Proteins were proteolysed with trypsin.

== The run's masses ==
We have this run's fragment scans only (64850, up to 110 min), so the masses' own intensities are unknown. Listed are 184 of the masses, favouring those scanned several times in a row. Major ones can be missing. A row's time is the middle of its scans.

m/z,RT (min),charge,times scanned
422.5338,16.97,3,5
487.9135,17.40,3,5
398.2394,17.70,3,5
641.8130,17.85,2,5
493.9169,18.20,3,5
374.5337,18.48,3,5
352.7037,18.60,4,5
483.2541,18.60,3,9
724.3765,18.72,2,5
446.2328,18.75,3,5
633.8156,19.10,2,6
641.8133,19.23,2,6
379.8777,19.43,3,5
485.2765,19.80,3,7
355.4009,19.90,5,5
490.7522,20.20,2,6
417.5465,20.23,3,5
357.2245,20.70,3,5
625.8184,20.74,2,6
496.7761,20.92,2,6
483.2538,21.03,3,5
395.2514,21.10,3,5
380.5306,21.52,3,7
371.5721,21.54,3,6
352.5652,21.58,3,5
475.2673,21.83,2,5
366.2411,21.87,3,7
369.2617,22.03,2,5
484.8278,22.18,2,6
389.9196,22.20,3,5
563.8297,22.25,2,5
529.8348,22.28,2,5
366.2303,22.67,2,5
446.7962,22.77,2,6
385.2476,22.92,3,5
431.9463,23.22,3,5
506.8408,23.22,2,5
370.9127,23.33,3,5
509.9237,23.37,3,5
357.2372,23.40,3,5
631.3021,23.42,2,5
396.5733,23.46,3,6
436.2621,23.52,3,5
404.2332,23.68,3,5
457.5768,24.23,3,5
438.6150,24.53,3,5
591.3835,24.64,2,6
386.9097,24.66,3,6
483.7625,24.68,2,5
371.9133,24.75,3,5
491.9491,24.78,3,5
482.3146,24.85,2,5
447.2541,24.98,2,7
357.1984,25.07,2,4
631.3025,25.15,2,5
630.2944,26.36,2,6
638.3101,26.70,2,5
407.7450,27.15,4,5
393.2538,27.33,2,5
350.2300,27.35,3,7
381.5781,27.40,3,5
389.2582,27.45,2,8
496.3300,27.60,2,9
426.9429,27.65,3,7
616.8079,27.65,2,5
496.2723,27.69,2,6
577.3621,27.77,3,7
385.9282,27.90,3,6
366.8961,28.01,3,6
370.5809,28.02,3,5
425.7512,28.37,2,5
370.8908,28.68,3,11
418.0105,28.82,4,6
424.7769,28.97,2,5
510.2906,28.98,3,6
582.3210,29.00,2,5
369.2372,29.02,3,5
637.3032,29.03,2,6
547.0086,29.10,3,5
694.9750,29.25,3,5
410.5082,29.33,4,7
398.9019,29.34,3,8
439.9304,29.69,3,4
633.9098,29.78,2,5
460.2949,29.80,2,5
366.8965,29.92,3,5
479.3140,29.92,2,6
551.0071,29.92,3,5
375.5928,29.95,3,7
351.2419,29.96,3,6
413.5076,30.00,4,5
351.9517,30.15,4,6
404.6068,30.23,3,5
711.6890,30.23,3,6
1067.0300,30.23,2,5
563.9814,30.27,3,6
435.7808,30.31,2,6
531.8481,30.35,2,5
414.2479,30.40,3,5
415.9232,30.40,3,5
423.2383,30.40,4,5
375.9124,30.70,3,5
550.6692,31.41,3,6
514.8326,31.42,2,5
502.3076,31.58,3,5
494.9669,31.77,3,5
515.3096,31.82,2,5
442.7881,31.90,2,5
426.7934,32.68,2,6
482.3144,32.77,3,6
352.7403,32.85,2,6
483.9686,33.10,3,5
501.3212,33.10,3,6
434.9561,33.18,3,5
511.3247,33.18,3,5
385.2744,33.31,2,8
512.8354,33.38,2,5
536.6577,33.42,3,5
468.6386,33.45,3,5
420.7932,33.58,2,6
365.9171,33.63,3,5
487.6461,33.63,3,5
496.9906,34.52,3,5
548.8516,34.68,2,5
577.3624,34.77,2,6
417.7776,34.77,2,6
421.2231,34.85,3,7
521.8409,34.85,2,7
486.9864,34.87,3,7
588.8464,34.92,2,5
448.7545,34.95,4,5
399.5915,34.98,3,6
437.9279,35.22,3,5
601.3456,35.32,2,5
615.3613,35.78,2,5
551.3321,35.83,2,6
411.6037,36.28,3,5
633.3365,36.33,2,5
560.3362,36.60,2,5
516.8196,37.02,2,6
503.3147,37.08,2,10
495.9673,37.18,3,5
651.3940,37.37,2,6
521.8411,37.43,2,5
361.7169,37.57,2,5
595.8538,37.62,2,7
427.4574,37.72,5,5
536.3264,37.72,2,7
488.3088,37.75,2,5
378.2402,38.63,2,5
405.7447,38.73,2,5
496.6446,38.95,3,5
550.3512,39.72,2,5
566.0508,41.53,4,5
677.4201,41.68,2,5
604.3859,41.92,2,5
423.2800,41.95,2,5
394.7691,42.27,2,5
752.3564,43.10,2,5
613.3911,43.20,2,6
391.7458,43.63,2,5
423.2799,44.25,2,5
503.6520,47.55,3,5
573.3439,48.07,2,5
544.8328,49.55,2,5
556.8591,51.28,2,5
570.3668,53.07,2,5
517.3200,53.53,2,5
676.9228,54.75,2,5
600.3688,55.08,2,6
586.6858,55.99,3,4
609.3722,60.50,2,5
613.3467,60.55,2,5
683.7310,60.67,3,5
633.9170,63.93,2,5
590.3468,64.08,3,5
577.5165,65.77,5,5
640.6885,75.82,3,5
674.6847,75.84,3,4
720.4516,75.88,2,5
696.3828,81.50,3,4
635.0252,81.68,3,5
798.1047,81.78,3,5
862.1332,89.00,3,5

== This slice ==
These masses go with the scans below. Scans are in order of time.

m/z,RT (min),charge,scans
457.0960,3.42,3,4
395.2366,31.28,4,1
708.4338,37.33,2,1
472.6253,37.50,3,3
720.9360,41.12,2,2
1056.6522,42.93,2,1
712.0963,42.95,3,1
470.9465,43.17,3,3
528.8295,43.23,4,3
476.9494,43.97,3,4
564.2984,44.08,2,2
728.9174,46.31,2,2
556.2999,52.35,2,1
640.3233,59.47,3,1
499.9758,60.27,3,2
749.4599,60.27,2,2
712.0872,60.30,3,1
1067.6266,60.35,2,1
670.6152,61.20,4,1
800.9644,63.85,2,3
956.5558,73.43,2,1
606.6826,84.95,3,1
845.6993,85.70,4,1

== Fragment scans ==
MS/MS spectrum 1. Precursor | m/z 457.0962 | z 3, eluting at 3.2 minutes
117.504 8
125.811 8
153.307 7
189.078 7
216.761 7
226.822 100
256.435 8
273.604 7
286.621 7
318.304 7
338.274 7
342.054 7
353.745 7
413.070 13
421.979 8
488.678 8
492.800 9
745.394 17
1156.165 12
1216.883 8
Putative peptide: not identified

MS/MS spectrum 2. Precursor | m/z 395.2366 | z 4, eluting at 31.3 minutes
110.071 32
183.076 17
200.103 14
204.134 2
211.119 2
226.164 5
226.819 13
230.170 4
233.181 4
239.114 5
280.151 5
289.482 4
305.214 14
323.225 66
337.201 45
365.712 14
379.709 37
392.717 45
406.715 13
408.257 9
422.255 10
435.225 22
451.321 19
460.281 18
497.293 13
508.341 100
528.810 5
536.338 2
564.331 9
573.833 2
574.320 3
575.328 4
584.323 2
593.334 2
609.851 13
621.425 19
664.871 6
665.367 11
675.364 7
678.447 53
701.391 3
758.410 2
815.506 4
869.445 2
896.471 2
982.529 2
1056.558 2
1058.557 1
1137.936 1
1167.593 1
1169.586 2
Putative peptide: (tmtpro)-AQASTHGIGK(tmtpro)
Match confidence: 0.99
Annotation: 451.321 y1; 226.164 y1^2; 508.341 y2; 621.425 y3; 678.447 y4; 815.506 y5; 408.257 y5^2; 528.810 y8-H2O^2; 593.334 y9-NH3^2; 110.071 H immonium; 305.214 whole tag

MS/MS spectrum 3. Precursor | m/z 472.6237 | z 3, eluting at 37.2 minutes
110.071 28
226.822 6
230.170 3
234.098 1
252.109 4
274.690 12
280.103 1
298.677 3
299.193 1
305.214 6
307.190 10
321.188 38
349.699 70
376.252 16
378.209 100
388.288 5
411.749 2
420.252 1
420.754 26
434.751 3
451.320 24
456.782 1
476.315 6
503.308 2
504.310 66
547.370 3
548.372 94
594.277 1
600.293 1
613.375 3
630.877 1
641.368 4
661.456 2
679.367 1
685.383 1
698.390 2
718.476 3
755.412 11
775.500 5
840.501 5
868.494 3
Putative peptide: (tmtpro)-AQHGGIPK(tmtpro)
Match confidence: 0.99
Annotation: 451.320 y1; 548.372 y2; 274.690 y2^2; 661.456 y3; 718.476 y4; 775.500 y5; 456.782 y6^2; 376.252 b1; 504.310 b2; 641.368 b3; 321.188 b3^2; 698.390 b4; 349.699 b4^2; 755.412 b5; 378.209 b5^2; 868.494 b6; 434.751 b6^2; 476.315 a2; 613.375 a3; 840.501 a6; 252.109 int(HGG); 110.071 H immonium; 305.214 whole tag

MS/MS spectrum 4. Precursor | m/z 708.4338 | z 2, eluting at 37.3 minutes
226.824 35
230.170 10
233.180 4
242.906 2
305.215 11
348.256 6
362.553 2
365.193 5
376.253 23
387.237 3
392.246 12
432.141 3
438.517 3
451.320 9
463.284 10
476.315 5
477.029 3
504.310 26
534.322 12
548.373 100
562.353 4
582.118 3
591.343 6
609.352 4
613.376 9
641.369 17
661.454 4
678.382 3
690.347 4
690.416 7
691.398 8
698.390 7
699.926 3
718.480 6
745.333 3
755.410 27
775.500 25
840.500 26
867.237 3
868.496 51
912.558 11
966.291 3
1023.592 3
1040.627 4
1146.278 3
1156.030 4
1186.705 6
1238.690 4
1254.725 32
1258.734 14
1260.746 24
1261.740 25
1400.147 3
The same neutral mass as scan 3, in a different charge state and at about the same time. Recurring here: scan 3's b4, b5, b6, y1, y2, y3, y4 and y5.
Putative peptide: (tmtpro)-AQHGGIPK(tmtpro)
Match confidence: 0.99
Annotation: 451.320 y1; 548.373 y2; 661.454 y3; 718.480 y4; 775.500 y5; 912.558 y6; 376.253 b1; 504.310 b2; 641.369 b3; 698.390 b4; 755.410 b5; 868.496 b6; 1023.592 y7-NH3; 348.256 a1; 476.315 a2; 613.376 a3; 840.500 a6; 699.926 precursor-NH3^2; 365.193 int(HGGI); 305.215 whole tag

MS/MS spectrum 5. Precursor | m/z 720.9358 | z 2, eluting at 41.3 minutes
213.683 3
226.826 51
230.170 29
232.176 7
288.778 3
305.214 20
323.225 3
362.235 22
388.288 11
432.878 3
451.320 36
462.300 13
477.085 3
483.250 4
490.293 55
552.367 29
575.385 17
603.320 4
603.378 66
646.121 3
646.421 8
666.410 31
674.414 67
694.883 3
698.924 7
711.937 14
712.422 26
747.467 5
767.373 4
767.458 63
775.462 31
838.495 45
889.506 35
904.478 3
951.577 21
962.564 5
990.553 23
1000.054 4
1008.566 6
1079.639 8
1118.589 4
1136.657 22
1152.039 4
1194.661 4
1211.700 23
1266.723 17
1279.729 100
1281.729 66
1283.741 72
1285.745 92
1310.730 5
Putative peptide: (tmtpro)-GQLATNTK(tmtpro)
Match confidence: 0.99
Annotation: 451.320 y1; 552.367 y2; 666.410 y3; 767.458 y4; 838.495 y5; 951.577 y6; 1079.639 y7; 362.235 b1; 490.293 b2; 603.378 b3; 674.414 b4; 775.462 b5; 889.506 b6; 990.553 b7; 462.300 a2; 575.385 a3; 646.421 a4; 747.467 a5; 962.564 a7; 711.937 precursor-H2O^2; 712.422 precursor-NH3^2; 305.214 whole tag

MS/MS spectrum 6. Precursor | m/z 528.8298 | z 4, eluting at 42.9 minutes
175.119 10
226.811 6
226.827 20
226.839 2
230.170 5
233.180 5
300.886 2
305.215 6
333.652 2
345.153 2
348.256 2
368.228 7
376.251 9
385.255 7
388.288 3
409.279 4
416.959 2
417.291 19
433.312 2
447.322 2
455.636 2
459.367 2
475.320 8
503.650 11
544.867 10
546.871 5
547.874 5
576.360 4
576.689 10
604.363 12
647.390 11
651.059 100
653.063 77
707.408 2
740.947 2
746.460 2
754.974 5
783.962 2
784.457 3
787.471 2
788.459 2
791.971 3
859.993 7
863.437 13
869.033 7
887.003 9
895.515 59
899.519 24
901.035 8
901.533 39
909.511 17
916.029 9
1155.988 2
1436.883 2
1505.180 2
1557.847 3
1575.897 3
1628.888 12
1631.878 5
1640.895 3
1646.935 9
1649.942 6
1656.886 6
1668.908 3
Putative peptide: (tmtpro)-AVESGDK(tmtpro)K(tmtpro)PLR
Match confidence: 0.99
Annotation: 175.119 y1; 385.255 y3; 409.279 y4^2; 417.291 y5^3; 455.636 y6^3; 754.974 y8^2; 503.650 y8^3; 869.033 y10^2; 376.251 b1; 475.320 b2; 604.363 b3; 863.437 b6; 576.689 b8^3; 368.228 y3-NH3; 746.460 y8-NH3^2; 348.256 a1; 447.322 a2; 576.360 a3; 305.215 whole tag

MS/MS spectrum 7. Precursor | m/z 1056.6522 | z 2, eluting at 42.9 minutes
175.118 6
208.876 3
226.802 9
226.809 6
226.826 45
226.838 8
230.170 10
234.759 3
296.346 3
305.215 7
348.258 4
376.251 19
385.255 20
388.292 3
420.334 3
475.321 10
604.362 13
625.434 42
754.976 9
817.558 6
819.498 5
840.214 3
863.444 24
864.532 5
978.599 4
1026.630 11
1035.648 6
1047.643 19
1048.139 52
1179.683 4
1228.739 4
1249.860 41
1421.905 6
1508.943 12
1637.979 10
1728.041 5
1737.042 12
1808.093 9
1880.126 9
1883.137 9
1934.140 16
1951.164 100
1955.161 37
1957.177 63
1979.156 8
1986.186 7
Same neutral mass as scan 6, in a different charge state and at about the same time. Shared peaks include that scan's b1, b2, b3, b6, y1, y3 and y8^2.
Putative peptide: (tmtpro)-AVESGDK(tmtpro)K(tmtpro)PLR
Match confidence: 0.99
Annotation: 175.118 y1; 385.255 y3; 817.558 y4; 1249.860 y5; 625.434 y5^2; 1421.905 y7; 1508.943 y8; 754.976 y8^2; 1637.979 y9; 819.498 y9^2; 1737.042 y10; 376.251 b1; 475.321 b2; 604.362 b3; 863.444 b6; 1728.041 b8; 864.532 b8^2; 1808.093 b9-NH3; 348.258 a1; 1047.643 precursor-H2O^2; 1048.139 precursor-NH3^2; 305.215 whole tag

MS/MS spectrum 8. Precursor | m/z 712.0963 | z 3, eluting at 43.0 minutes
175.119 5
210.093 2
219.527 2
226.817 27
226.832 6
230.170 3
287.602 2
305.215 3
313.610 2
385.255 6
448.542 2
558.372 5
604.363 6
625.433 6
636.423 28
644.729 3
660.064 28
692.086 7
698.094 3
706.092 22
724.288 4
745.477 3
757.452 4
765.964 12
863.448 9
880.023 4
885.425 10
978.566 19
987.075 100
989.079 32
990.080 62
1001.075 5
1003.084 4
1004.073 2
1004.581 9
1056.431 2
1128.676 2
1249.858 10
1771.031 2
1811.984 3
Relative to scan 6, this peptide measures about 21.98 Da heavier. Recurring here: that scan's b3, y1 and y3. Moved by the same mass, divided by the ion's charge: that scan's b6 to 885.425, y8^2 to 765.964, y10^2 to 880.023.
Putative peptide: (tmtpro)-AVESGDK(tmtpro)K(tmtpro)PLR plus a sodium ion in place of a proton (+21.982 Da), site not determined
Match confidence: 0.90
Annotation: 175.119 y1; 385.255 y3; 1249.858 y5; 625.433 y5^2; 765.964 y8^2; 880.023 y10^2; 604.363 b3; 885.425 b6; 757.452 y8-NH3^2; 706.092 precursor-H2O^3; 305.215 whole tag

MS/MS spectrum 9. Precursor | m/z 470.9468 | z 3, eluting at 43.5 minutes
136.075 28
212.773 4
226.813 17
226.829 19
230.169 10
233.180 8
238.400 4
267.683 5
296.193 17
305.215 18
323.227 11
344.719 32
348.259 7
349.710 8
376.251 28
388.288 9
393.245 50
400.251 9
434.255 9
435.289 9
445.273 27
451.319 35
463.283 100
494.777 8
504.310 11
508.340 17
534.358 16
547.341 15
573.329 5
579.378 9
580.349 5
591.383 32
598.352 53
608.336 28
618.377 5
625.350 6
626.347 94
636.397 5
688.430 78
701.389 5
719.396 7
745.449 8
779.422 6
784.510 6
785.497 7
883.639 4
Putative peptide: (tmtpro)-ASYPPGT(-h2o)K(tmtpro)
Match confidence: 0.90
Annotation: 451.319 y1; 534.358 y2; 267.683 y2^2; 591.383 y3; 296.193 y3^2; 688.430 y4; 344.719 y4^2; 393.245 y5^2; 376.251 b1; 463.283 b2; 626.347 b3; 445.273 b2-H2O; 608.336 b3-H2O; 348.259 a1; 435.289 a2; 598.352 a3; 136.075 Y immonium; 305.215 whole tag

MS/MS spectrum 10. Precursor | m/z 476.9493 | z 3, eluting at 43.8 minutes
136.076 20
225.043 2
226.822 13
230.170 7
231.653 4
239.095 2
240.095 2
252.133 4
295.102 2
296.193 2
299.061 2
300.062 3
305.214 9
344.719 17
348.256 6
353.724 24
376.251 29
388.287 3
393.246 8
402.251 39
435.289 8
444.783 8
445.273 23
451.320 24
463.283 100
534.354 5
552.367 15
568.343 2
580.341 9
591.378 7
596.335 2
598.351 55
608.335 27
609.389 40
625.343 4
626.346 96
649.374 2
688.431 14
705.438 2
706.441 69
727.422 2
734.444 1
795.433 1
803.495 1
Against scan 9, the neutral mass is about 18.01 Da heavier. The peaks in common include that scan's b1, b2, b3 and y1. Shifted by that mass, divided by the ion's charge: that scan's y2 to 552.367, y3 to 609.389, y4 to 706.441, y4^2 to 353.724, y5^2 to 402.251.
Putative peptide: (tmtpro)-ASYPPGTK(tmtpro)
Match confidence: 0.99
Annotation: 451.320 y1; 552.367 y2; 609.389 y3; 706.441 y4; 353.724 y4^2; 803.495 y5; 402.251 y5^2; 376.251 b1; 463.283 b2; 626.346 b3; 534.354 y2-H2O; 591.378 y3-H2O; 296.193 y3-H2O^2; 688.431 y4-H2O; 344.719 y4-H2O^2; 393.246 y5-H2O^2; 445.273 b2-H2O; 608.335 b3-H2O; 348.256 a1; 435.289 a2; 598.351 a3; 252.133 int(PPG); 136.076 Y immonium; 305.214 whole tag

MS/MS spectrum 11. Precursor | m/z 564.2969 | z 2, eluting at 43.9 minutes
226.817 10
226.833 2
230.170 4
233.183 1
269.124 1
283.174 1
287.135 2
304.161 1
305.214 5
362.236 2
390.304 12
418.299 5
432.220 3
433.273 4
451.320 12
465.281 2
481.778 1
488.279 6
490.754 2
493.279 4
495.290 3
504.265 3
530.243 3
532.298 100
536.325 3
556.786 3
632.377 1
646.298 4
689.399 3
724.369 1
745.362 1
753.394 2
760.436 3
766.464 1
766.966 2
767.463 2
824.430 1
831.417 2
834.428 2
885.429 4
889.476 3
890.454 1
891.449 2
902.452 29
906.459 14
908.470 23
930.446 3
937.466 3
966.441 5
Putative peptide: (tmtpro)-IMM(ox)GAER
Match confidence: 0.45
Could also be: (tmtpro)-IM(ox)MGAER (confidence 0.45)
The site of the modification is ambiguous.
Annotation under the best match: 304.161 y2; 432.220 y4; 418.299 b1; 753.394 b4; 824.430 b5; 287.135 y2-NH3; 646.298 y6-CH4SO; 632.377 b3-CH4SO; 689.399 b4-CH4SO; 760.436 b5-CH4SO; 889.476 b6-CH4SO; 390.304 a1; 532.298 precursor-CH4SO^2; 305.214 whole tag

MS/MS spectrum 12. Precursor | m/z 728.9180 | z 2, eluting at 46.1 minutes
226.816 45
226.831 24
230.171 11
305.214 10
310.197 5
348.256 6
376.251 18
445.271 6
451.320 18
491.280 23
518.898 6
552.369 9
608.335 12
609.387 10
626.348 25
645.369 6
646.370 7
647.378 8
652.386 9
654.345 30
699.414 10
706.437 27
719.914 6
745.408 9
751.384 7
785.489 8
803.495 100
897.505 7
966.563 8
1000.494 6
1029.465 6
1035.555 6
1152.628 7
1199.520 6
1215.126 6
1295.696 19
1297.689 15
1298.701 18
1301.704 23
Against scan 10, this peptide measures about 28.00 Da heavier. The peaks in common include that scan's b1, y1, y2, y3, y4 and y5. Moved by the same mass: that scan's b2 to 491.280, b3 to 654.345.
Putative peptide: (tmtpro)-AS(fo)YPPGTK(tmtpro)
Match confidence: 0.90
Annotation: 451.320 y1; 552.369 y2; 609.387 y3; 706.437 y4; 803.495 y5; 966.563 y6; 376.251 b1; 491.280 b2; 654.345 b3; 751.384 b4; 785.489 y5-H2O; 348.256 a1; 626.348 a3; 719.914 precursor-H2O^2; 305.214 whole tag

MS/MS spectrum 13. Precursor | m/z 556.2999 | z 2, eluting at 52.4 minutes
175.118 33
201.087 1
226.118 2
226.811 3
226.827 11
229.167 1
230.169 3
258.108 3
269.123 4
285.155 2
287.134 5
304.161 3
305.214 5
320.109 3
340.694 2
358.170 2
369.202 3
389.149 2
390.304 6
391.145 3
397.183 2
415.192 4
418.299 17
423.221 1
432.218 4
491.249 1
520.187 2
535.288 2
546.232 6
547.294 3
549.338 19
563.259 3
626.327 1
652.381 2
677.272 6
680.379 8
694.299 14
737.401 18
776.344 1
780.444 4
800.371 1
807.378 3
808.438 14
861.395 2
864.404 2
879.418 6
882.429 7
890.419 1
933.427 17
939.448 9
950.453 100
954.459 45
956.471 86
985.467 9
Putative peptide: (tmtpro)-IMMGAER
Match confidence: 0.99
Annotation: 175.118 y1; 304.161 y2; 432.218 y4; 563.259 y5; 694.299 y6; 418.299 b1; 549.338 b2; 680.379 b3; 737.401 b4; 808.438 b5; 287.134 y2-NH3; 358.170 y3-NH3; 415.192 y4-NH3; 546.232 y5-NH3; 677.272 y6-NH3; 390.304 a1; 652.381 a3; 780.444 a5; 547.294 precursor-H2O^2; 258.108 int(GAE); 320.109 int(MMG); 389.149 int(MGAE); 391.145 int(MMGA); 305.214 whole tag

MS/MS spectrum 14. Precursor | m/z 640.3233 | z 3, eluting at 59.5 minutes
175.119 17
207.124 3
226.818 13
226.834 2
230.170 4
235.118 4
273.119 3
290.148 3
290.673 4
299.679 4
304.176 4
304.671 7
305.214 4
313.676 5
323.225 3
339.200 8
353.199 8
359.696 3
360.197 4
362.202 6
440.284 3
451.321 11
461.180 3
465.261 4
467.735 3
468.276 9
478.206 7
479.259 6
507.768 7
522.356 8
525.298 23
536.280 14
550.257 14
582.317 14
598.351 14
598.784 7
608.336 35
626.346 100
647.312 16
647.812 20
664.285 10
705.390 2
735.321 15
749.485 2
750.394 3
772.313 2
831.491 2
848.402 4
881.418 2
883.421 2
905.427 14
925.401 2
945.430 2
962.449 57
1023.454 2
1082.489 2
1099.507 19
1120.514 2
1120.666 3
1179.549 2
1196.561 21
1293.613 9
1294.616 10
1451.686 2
Putative peptide: (tmtpro)-YGTPPHGGIAWGMDR
Match confidence: 0.99
Annotation: 175.119 y1; 290.148 y2; 478.206 y4; 664.285 y5; 735.321 y6; 848.402 y7; 905.427 y8; 962.449 y9; 1099.507 y10; 550.257 y10^2; 1196.561 y11; 598.784 y11^2; 1293.613 y12; 647.312 y12^2; 1451.686 y14; 468.276 b1; 525.298 b2; 626.346 b3; 479.259 b6^2; 507.768 b7^2; 536.280 b8^2; 273.119 y2-NH3; 461.180 y4-NH3; 945.430 y9-NH3; 1082.489 y10-NH3; 608.336 b3-H2O; 705.390 b4-H2O; 440.284 a1; 598.351 a3; 207.124 int(PH-CO); 235.118 int(PH); 305.214 whole tag; 647.812 y12^2 M+1; 1294.616 y12 M+1

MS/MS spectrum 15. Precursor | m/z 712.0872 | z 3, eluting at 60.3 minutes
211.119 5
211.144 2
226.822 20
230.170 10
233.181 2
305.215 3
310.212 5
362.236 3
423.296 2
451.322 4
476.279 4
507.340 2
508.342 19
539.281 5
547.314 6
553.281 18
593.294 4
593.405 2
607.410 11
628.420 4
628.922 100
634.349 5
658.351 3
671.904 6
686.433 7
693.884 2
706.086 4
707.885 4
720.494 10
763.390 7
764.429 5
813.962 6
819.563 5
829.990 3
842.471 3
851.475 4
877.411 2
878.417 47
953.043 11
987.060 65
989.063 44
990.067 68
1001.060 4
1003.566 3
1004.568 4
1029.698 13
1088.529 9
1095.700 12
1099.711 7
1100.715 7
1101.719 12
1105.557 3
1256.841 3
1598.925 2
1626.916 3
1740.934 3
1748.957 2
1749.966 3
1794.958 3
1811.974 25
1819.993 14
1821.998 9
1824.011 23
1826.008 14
Putative peptide: (tmtpro)-GNASEDARPIVLVGK(tmtpro)
Match confidence: 0.99
Annotation: 451.322 y1; 508.342 y2; 607.410 y3; 720.494 y4; 819.563 y5; 1029.698 y7; 593.405 y8^2; 1256.841 y9; 628.922 y9^2; 686.433 y10^2; 829.990 y13^2; 362.236 b1; 476.279 b2; 547.314 b3; 634.349 b4; 763.390 b5; 878.417 b6; 1105.557 b8; 553.281 b8^2; 658.351 b10^2; 707.885 b11^2; 764.429 b12^2; 1626.916 b13; 813.962 b13^2; 842.471 b14^2; 1088.529 b8-NH3; 593.294 b9-NH3^2; 1598.925 a13; 706.086 precursor-H2O^3; 211.144 int(PI); 310.212 int(PIV); 423.296 int(PIVL); 305.215 whole tag

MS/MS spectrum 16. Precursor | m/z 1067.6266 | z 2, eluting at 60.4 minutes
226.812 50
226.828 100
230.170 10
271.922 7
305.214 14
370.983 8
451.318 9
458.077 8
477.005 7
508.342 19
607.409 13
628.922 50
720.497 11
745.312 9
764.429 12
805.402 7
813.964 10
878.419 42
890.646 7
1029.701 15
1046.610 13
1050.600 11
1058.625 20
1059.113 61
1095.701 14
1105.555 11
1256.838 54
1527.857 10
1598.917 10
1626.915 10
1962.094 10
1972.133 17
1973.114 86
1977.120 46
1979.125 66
Same neutral mass as scan 15, at another charge and at about the same time. Recurring here: scan 15's b13^2, y1, y2, y3, y4, y7, y9 and y9^2.
Putative peptide: (tmtpro)-GNASEDARPIVLVGK(tmtpro)
Match confidence: 0.90
Annotation: 451.318 y1; 508.342 y2; 607.409 y3; 720.497 y4; 1029.701 y7; 1256.838 y9; 628.922 y9^2; 878.419 b6; 1105.555 b8; 1527.857 b12; 764.429 b12^2; 1626.915 b13; 813.964 b13^2; 1598.917 a13; 1058.625 precursor-H2O^2; 1059.113 precursor-NH3^2; 305.214 whole tag

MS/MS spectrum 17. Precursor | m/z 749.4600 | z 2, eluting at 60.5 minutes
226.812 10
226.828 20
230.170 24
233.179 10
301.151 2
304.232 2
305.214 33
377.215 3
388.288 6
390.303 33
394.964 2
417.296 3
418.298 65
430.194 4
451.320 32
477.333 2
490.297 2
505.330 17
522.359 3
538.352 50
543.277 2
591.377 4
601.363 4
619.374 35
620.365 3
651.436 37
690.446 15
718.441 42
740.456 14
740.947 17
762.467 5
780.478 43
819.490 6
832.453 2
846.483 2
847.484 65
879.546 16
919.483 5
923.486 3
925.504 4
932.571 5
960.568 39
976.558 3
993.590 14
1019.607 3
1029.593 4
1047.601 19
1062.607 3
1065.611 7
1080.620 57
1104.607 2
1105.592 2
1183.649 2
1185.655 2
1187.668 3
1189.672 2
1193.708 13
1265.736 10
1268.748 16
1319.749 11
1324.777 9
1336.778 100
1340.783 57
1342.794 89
Putative peptide: (tmtpro)-ISNVELSK(tmtpro)
Match confidence: 0.99
Annotation: 451.320 y1; 538.352 y2; 651.436 y3; 780.478 y4; 879.546 y5; 993.590 y6; 1080.620 y7; 418.298 b1; 505.330 b2; 619.374 b3; 718.441 b4; 847.484 b5; 960.568 b6; 1047.601 b7; 762.467 y4-H2O; 976.558 y6-NH3; 1062.607 y7-H2O; 601.363 b3-H2O; 1029.593 b7-H2O; 390.303 a1; 477.333 a2; 591.377 a3; 690.446 a4; 819.490 a5; 932.571 a6; 1019.607 a7; 740.456 precursor-H2O^2; 740.947 precursor-NH3^2; 301.151 int(SNV); 430.194 int(SNVE); 305.214 whole tag

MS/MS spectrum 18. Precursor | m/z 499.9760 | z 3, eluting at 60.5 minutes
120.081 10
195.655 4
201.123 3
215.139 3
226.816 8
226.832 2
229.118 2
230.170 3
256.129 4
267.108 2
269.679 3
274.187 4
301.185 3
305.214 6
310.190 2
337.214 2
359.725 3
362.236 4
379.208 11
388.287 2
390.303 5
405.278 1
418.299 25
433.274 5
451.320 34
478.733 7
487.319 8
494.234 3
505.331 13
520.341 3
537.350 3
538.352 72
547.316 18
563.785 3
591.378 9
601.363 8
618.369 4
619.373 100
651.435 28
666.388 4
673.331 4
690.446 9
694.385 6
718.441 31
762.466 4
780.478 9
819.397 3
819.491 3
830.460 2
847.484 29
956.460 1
The same neutral mass as scan 17, at another charge and at about the same time. The peaks in common include scan 17's b2, b3, b4, b5, y1, y2, y3 and y4.
Putative peptide: (tmtpro)-ISNVELSK(tmtpro)
Match confidence: 0.99
Annotation: 451.320 y1; 538.352 y2; 269.679 y2^2; 651.435 y3; 780.478 y4; 418.299 b1; 505.331 b2; 619.373 b3; 718.441 b4; 847.484 b5; 520.341 y2-H2O; 762.466 y4-H2O; 487.319 b2-H2O; 601.363 b3-H2O; 830.460 b5-NH3; 390.303 a1; 591.378 a3; 690.446 a4; 819.491 a5; 201.123 int(LS); 229.118 int(VE); 305.214 whole tag

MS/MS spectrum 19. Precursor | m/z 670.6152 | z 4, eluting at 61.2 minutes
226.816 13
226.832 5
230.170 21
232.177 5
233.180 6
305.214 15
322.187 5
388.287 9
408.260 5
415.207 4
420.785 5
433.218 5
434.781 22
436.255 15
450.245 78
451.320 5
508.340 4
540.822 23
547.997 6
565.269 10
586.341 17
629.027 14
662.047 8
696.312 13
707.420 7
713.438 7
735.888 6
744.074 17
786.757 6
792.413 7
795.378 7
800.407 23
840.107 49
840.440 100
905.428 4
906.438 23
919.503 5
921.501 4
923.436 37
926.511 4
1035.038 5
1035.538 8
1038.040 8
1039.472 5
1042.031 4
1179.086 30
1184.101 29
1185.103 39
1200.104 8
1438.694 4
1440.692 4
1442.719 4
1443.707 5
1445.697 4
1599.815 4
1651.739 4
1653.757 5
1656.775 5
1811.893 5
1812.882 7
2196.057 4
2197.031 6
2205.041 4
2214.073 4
Putative peptide: (tmtpro)-MK(tmtpro)PDEK(tmtpro)DQVMDQFR
Match confidence: 0.99
Annotation: 322.187 y2; 450.245 y3; 565.269 y4; 696.312 y5; 795.378 y6; 923.436 y7; 735.888 y9^2; 1599.815 y10; 800.407 y10^2; 1811.893 y12; 906.438 y12^2; 436.255 b1; 434.781 b2^2; 540.822 b4^2; 547.997 b6^3; 586.341 b7^3; 629.027 b8^3; 662.047 b9^3; 744.074 b11^3; 786.757 b12^3; 433.218 y3-NH3; 905.428 y7-H2O; 408.260 a1; 305.214 whole tag; 1812.882 y12 M+1

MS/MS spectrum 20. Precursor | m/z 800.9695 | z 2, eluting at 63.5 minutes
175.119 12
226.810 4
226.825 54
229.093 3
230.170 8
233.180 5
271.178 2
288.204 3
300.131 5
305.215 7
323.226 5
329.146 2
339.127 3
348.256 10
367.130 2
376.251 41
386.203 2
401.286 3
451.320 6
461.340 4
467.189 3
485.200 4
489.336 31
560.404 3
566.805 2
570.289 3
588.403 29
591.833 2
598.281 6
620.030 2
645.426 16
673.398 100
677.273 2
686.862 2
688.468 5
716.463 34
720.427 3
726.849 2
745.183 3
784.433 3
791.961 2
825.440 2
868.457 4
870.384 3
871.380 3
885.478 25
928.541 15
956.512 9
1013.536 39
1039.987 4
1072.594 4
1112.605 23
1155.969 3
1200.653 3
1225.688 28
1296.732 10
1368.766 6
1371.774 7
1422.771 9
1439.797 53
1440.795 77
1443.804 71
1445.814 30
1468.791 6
Putative peptide: (tmtpro)-ALVGAPDGSQIIR
Match confidence: 0.99
Annotation: 175.119 y1; 288.204 y2; 401.286 y3; 673.398 y6; 885.478 y8; 956.512 y9; 1013.536 y10; 1112.605 y11; 1225.688 y12; 376.251 b1; 489.336 b2; 588.403 b3; 645.426 b4; 716.463 b5; 928.541 b7; 1072.594 b9; 1200.653 b10; 271.178 y2-NH3; 386.203 y7-NH3^2; 868.457 y8-NH3; 348.256 a1; 461.340 a2; 560.404 a3; 688.468 a5; 791.961 precursor-H2O^2; 485.200 int(PDGSQ); 598.281 int(PDGSQI); 305.215 whole tag

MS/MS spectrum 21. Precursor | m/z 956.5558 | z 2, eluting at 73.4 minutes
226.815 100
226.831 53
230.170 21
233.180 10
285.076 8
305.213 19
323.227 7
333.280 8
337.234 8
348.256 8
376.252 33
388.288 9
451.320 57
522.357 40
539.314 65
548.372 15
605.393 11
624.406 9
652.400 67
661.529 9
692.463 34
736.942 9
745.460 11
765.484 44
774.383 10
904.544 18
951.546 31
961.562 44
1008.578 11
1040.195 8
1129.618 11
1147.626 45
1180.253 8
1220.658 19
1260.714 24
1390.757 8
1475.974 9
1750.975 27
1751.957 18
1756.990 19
Putative peptide: (tmtpro)-AYILGEGPDGIAK(tmtpro)
Match confidence: 0.99
Annotation: 451.320 y1; 522.357 y2; 692.463 y4; 904.544 y6; 961.562 y7; 1147.626 y9; 1260.714 y10; 376.252 b1; 539.314 b2; 652.400 b3; 765.484 b4; 951.546 b6; 1008.578 b7; 1220.658 b9; 1390.757 b11; 1129.618 y9-H2O; 348.256 a1; 624.406 a3; 305.213 whole tag

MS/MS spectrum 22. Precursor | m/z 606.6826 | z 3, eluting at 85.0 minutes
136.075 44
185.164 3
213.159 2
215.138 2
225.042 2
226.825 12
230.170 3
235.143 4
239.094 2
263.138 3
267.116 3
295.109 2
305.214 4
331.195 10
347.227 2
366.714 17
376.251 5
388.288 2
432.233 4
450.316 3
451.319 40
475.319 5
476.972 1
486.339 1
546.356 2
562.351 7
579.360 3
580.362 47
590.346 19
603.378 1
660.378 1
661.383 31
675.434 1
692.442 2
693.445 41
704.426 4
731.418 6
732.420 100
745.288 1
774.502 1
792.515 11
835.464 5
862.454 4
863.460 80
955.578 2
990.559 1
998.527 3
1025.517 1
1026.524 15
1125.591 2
Putative peptide: (tmtpro)-AVDAAMYVLEK(tmtpro)
Match confidence: 0.99
Annotation: 451.319 y1; 580.362 y2; 693.445 y3; 347.227 y3^2; 792.515 y4; 955.578 y5; 376.251 b1; 475.319 b2; 590.346 b3; 661.383 b4; 732.420 b5; 863.460 b6; 1026.524 b7; 1125.591 b8; 675.434 y3-H2O; 774.502 y4-H2O; 562.351 a3; 704.426 a5; 835.464 a6; 998.527 a7; 185.164 int(VL-CO); 213.159 int(VL); 235.143 int(YV-CO); 263.138 int(YV); 267.116 int(MY-CO); 295.109 int(MY); 136.075 Y immonium; 305.214 whole tag

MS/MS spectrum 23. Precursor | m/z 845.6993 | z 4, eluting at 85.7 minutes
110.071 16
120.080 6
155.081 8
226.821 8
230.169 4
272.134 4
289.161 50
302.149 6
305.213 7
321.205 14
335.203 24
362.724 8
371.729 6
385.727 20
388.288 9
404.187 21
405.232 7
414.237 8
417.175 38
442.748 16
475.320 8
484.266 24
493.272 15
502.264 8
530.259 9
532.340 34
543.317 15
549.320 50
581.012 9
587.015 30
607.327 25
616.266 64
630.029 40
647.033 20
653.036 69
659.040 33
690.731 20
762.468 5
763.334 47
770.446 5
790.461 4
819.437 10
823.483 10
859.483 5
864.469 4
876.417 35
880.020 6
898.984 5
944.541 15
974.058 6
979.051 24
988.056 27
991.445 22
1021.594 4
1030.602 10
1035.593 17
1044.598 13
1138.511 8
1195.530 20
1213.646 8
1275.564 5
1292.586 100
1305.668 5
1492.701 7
Putative peptide: (tmtpro)-GLGHTGGTLDK(tmtpro)LESIPGFDIFPDDNR
Match confidence: 0.99
Annotation: 289.161 y2; 404.187 y3; 616.266 y5; 763.334 y6; 876.417 y7; 991.445 y8; 1138.511 y9; 1195.530 y10; 1292.586 y11; 1492.701 y13; 1305.668 y21^2; 475.320 b2; 532.340 b3; 335.203 b4^2; 770.446 b5; 385.727 b5^2; 414.237 b6^2; 442.748 b7^2; 493.272 b8^2; 1213.646 b10; 607.327 b10^2; 823.483 b11^2; 549.320 b11^3; 880.020 b12^2; 587.015 b12^3; 944.541 b13^2; 630.029 b13^3; 988.056 b14^2; 659.040 b14^3; 1044.598 b15^2; 272.134 y2-NH3; 1275.564 y11-NH3; 405.232 b6-H2O^2; 484.266 b8-H2O^2; 979.051 b14-H2O^2; 1035.593 b15-H2O^2; 155.081 int(PG); 302.149 int(PGF); 417.175 int(PGFD); 530.259 int(PGFDI); 762.468 int(TLDK(tmtpro)); 790.461 int(DK(tmtpro)LE); 110.071 H immonium; 120.080 F immonium; 305.213 whole tag

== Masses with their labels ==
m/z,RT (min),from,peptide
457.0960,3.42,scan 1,no label
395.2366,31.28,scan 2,(tmtpro)-AQASTHGIGK(tmtpro)
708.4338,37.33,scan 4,(tmtpro)-AQHGGIPK(tmtpro)
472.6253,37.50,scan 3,(tmtpro)-AQHGGIPK(tmtpro)
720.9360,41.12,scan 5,(tmtpro)-GQLATNTK(tmtpro)
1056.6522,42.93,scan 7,(tmtpro)-AVESGDK(tmtpro)K(tmtpro)PLR
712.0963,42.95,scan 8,"(tmtpro)-AVESGDK(tmtpro)K(tmtpro)PLR and a sodium ion in place of a proton (+21.982 Da), position not fixed by the fragments"
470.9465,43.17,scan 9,(tmtpro)-ASYPPGT(-h2o)K(tmtpro)
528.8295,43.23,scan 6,(tmtpro)-AVESGDK(tmtpro)K(tmtpro)PLR
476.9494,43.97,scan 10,(tmtpro)-ASYPPGTK(tmtpro)
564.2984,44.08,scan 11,(tmtpro)-IMM(ox)GAER (site uncertain)
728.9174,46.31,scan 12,(tmtpro)-AS(fo)YPPGTK(tmtpro)
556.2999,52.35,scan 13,(tmtpro)-IMMGAER
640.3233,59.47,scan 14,(tmtpro)-YGTPPHGGIAWGMDR
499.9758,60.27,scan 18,(tmtpro)-ISNVELSK(tmtpro)
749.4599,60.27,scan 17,(tmtpro)-ISNVELSK(tmtpro)
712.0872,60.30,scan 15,(tmtpro)-GNASEDARPIVLVGK(tmtpro)
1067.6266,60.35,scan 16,(tmtpro)-GNASEDARPIVLVGK(tmtpro)
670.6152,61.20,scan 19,(tmtpro)-MK(tmtpro)PDEK(tmtpro)DQVMDQFR
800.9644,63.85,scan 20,(tmtpro)-ALVGAPDGSQIIR
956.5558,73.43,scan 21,(tmtpro)-AYILGEGPDGIAK(tmtpro)
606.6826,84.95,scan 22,(tmtpro)-AVDAAMYVLEK(tmtpro)
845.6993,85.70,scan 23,(tmtpro)-GLGHTGGTLDK(tmtpro)LESIPGFDIFPDDNR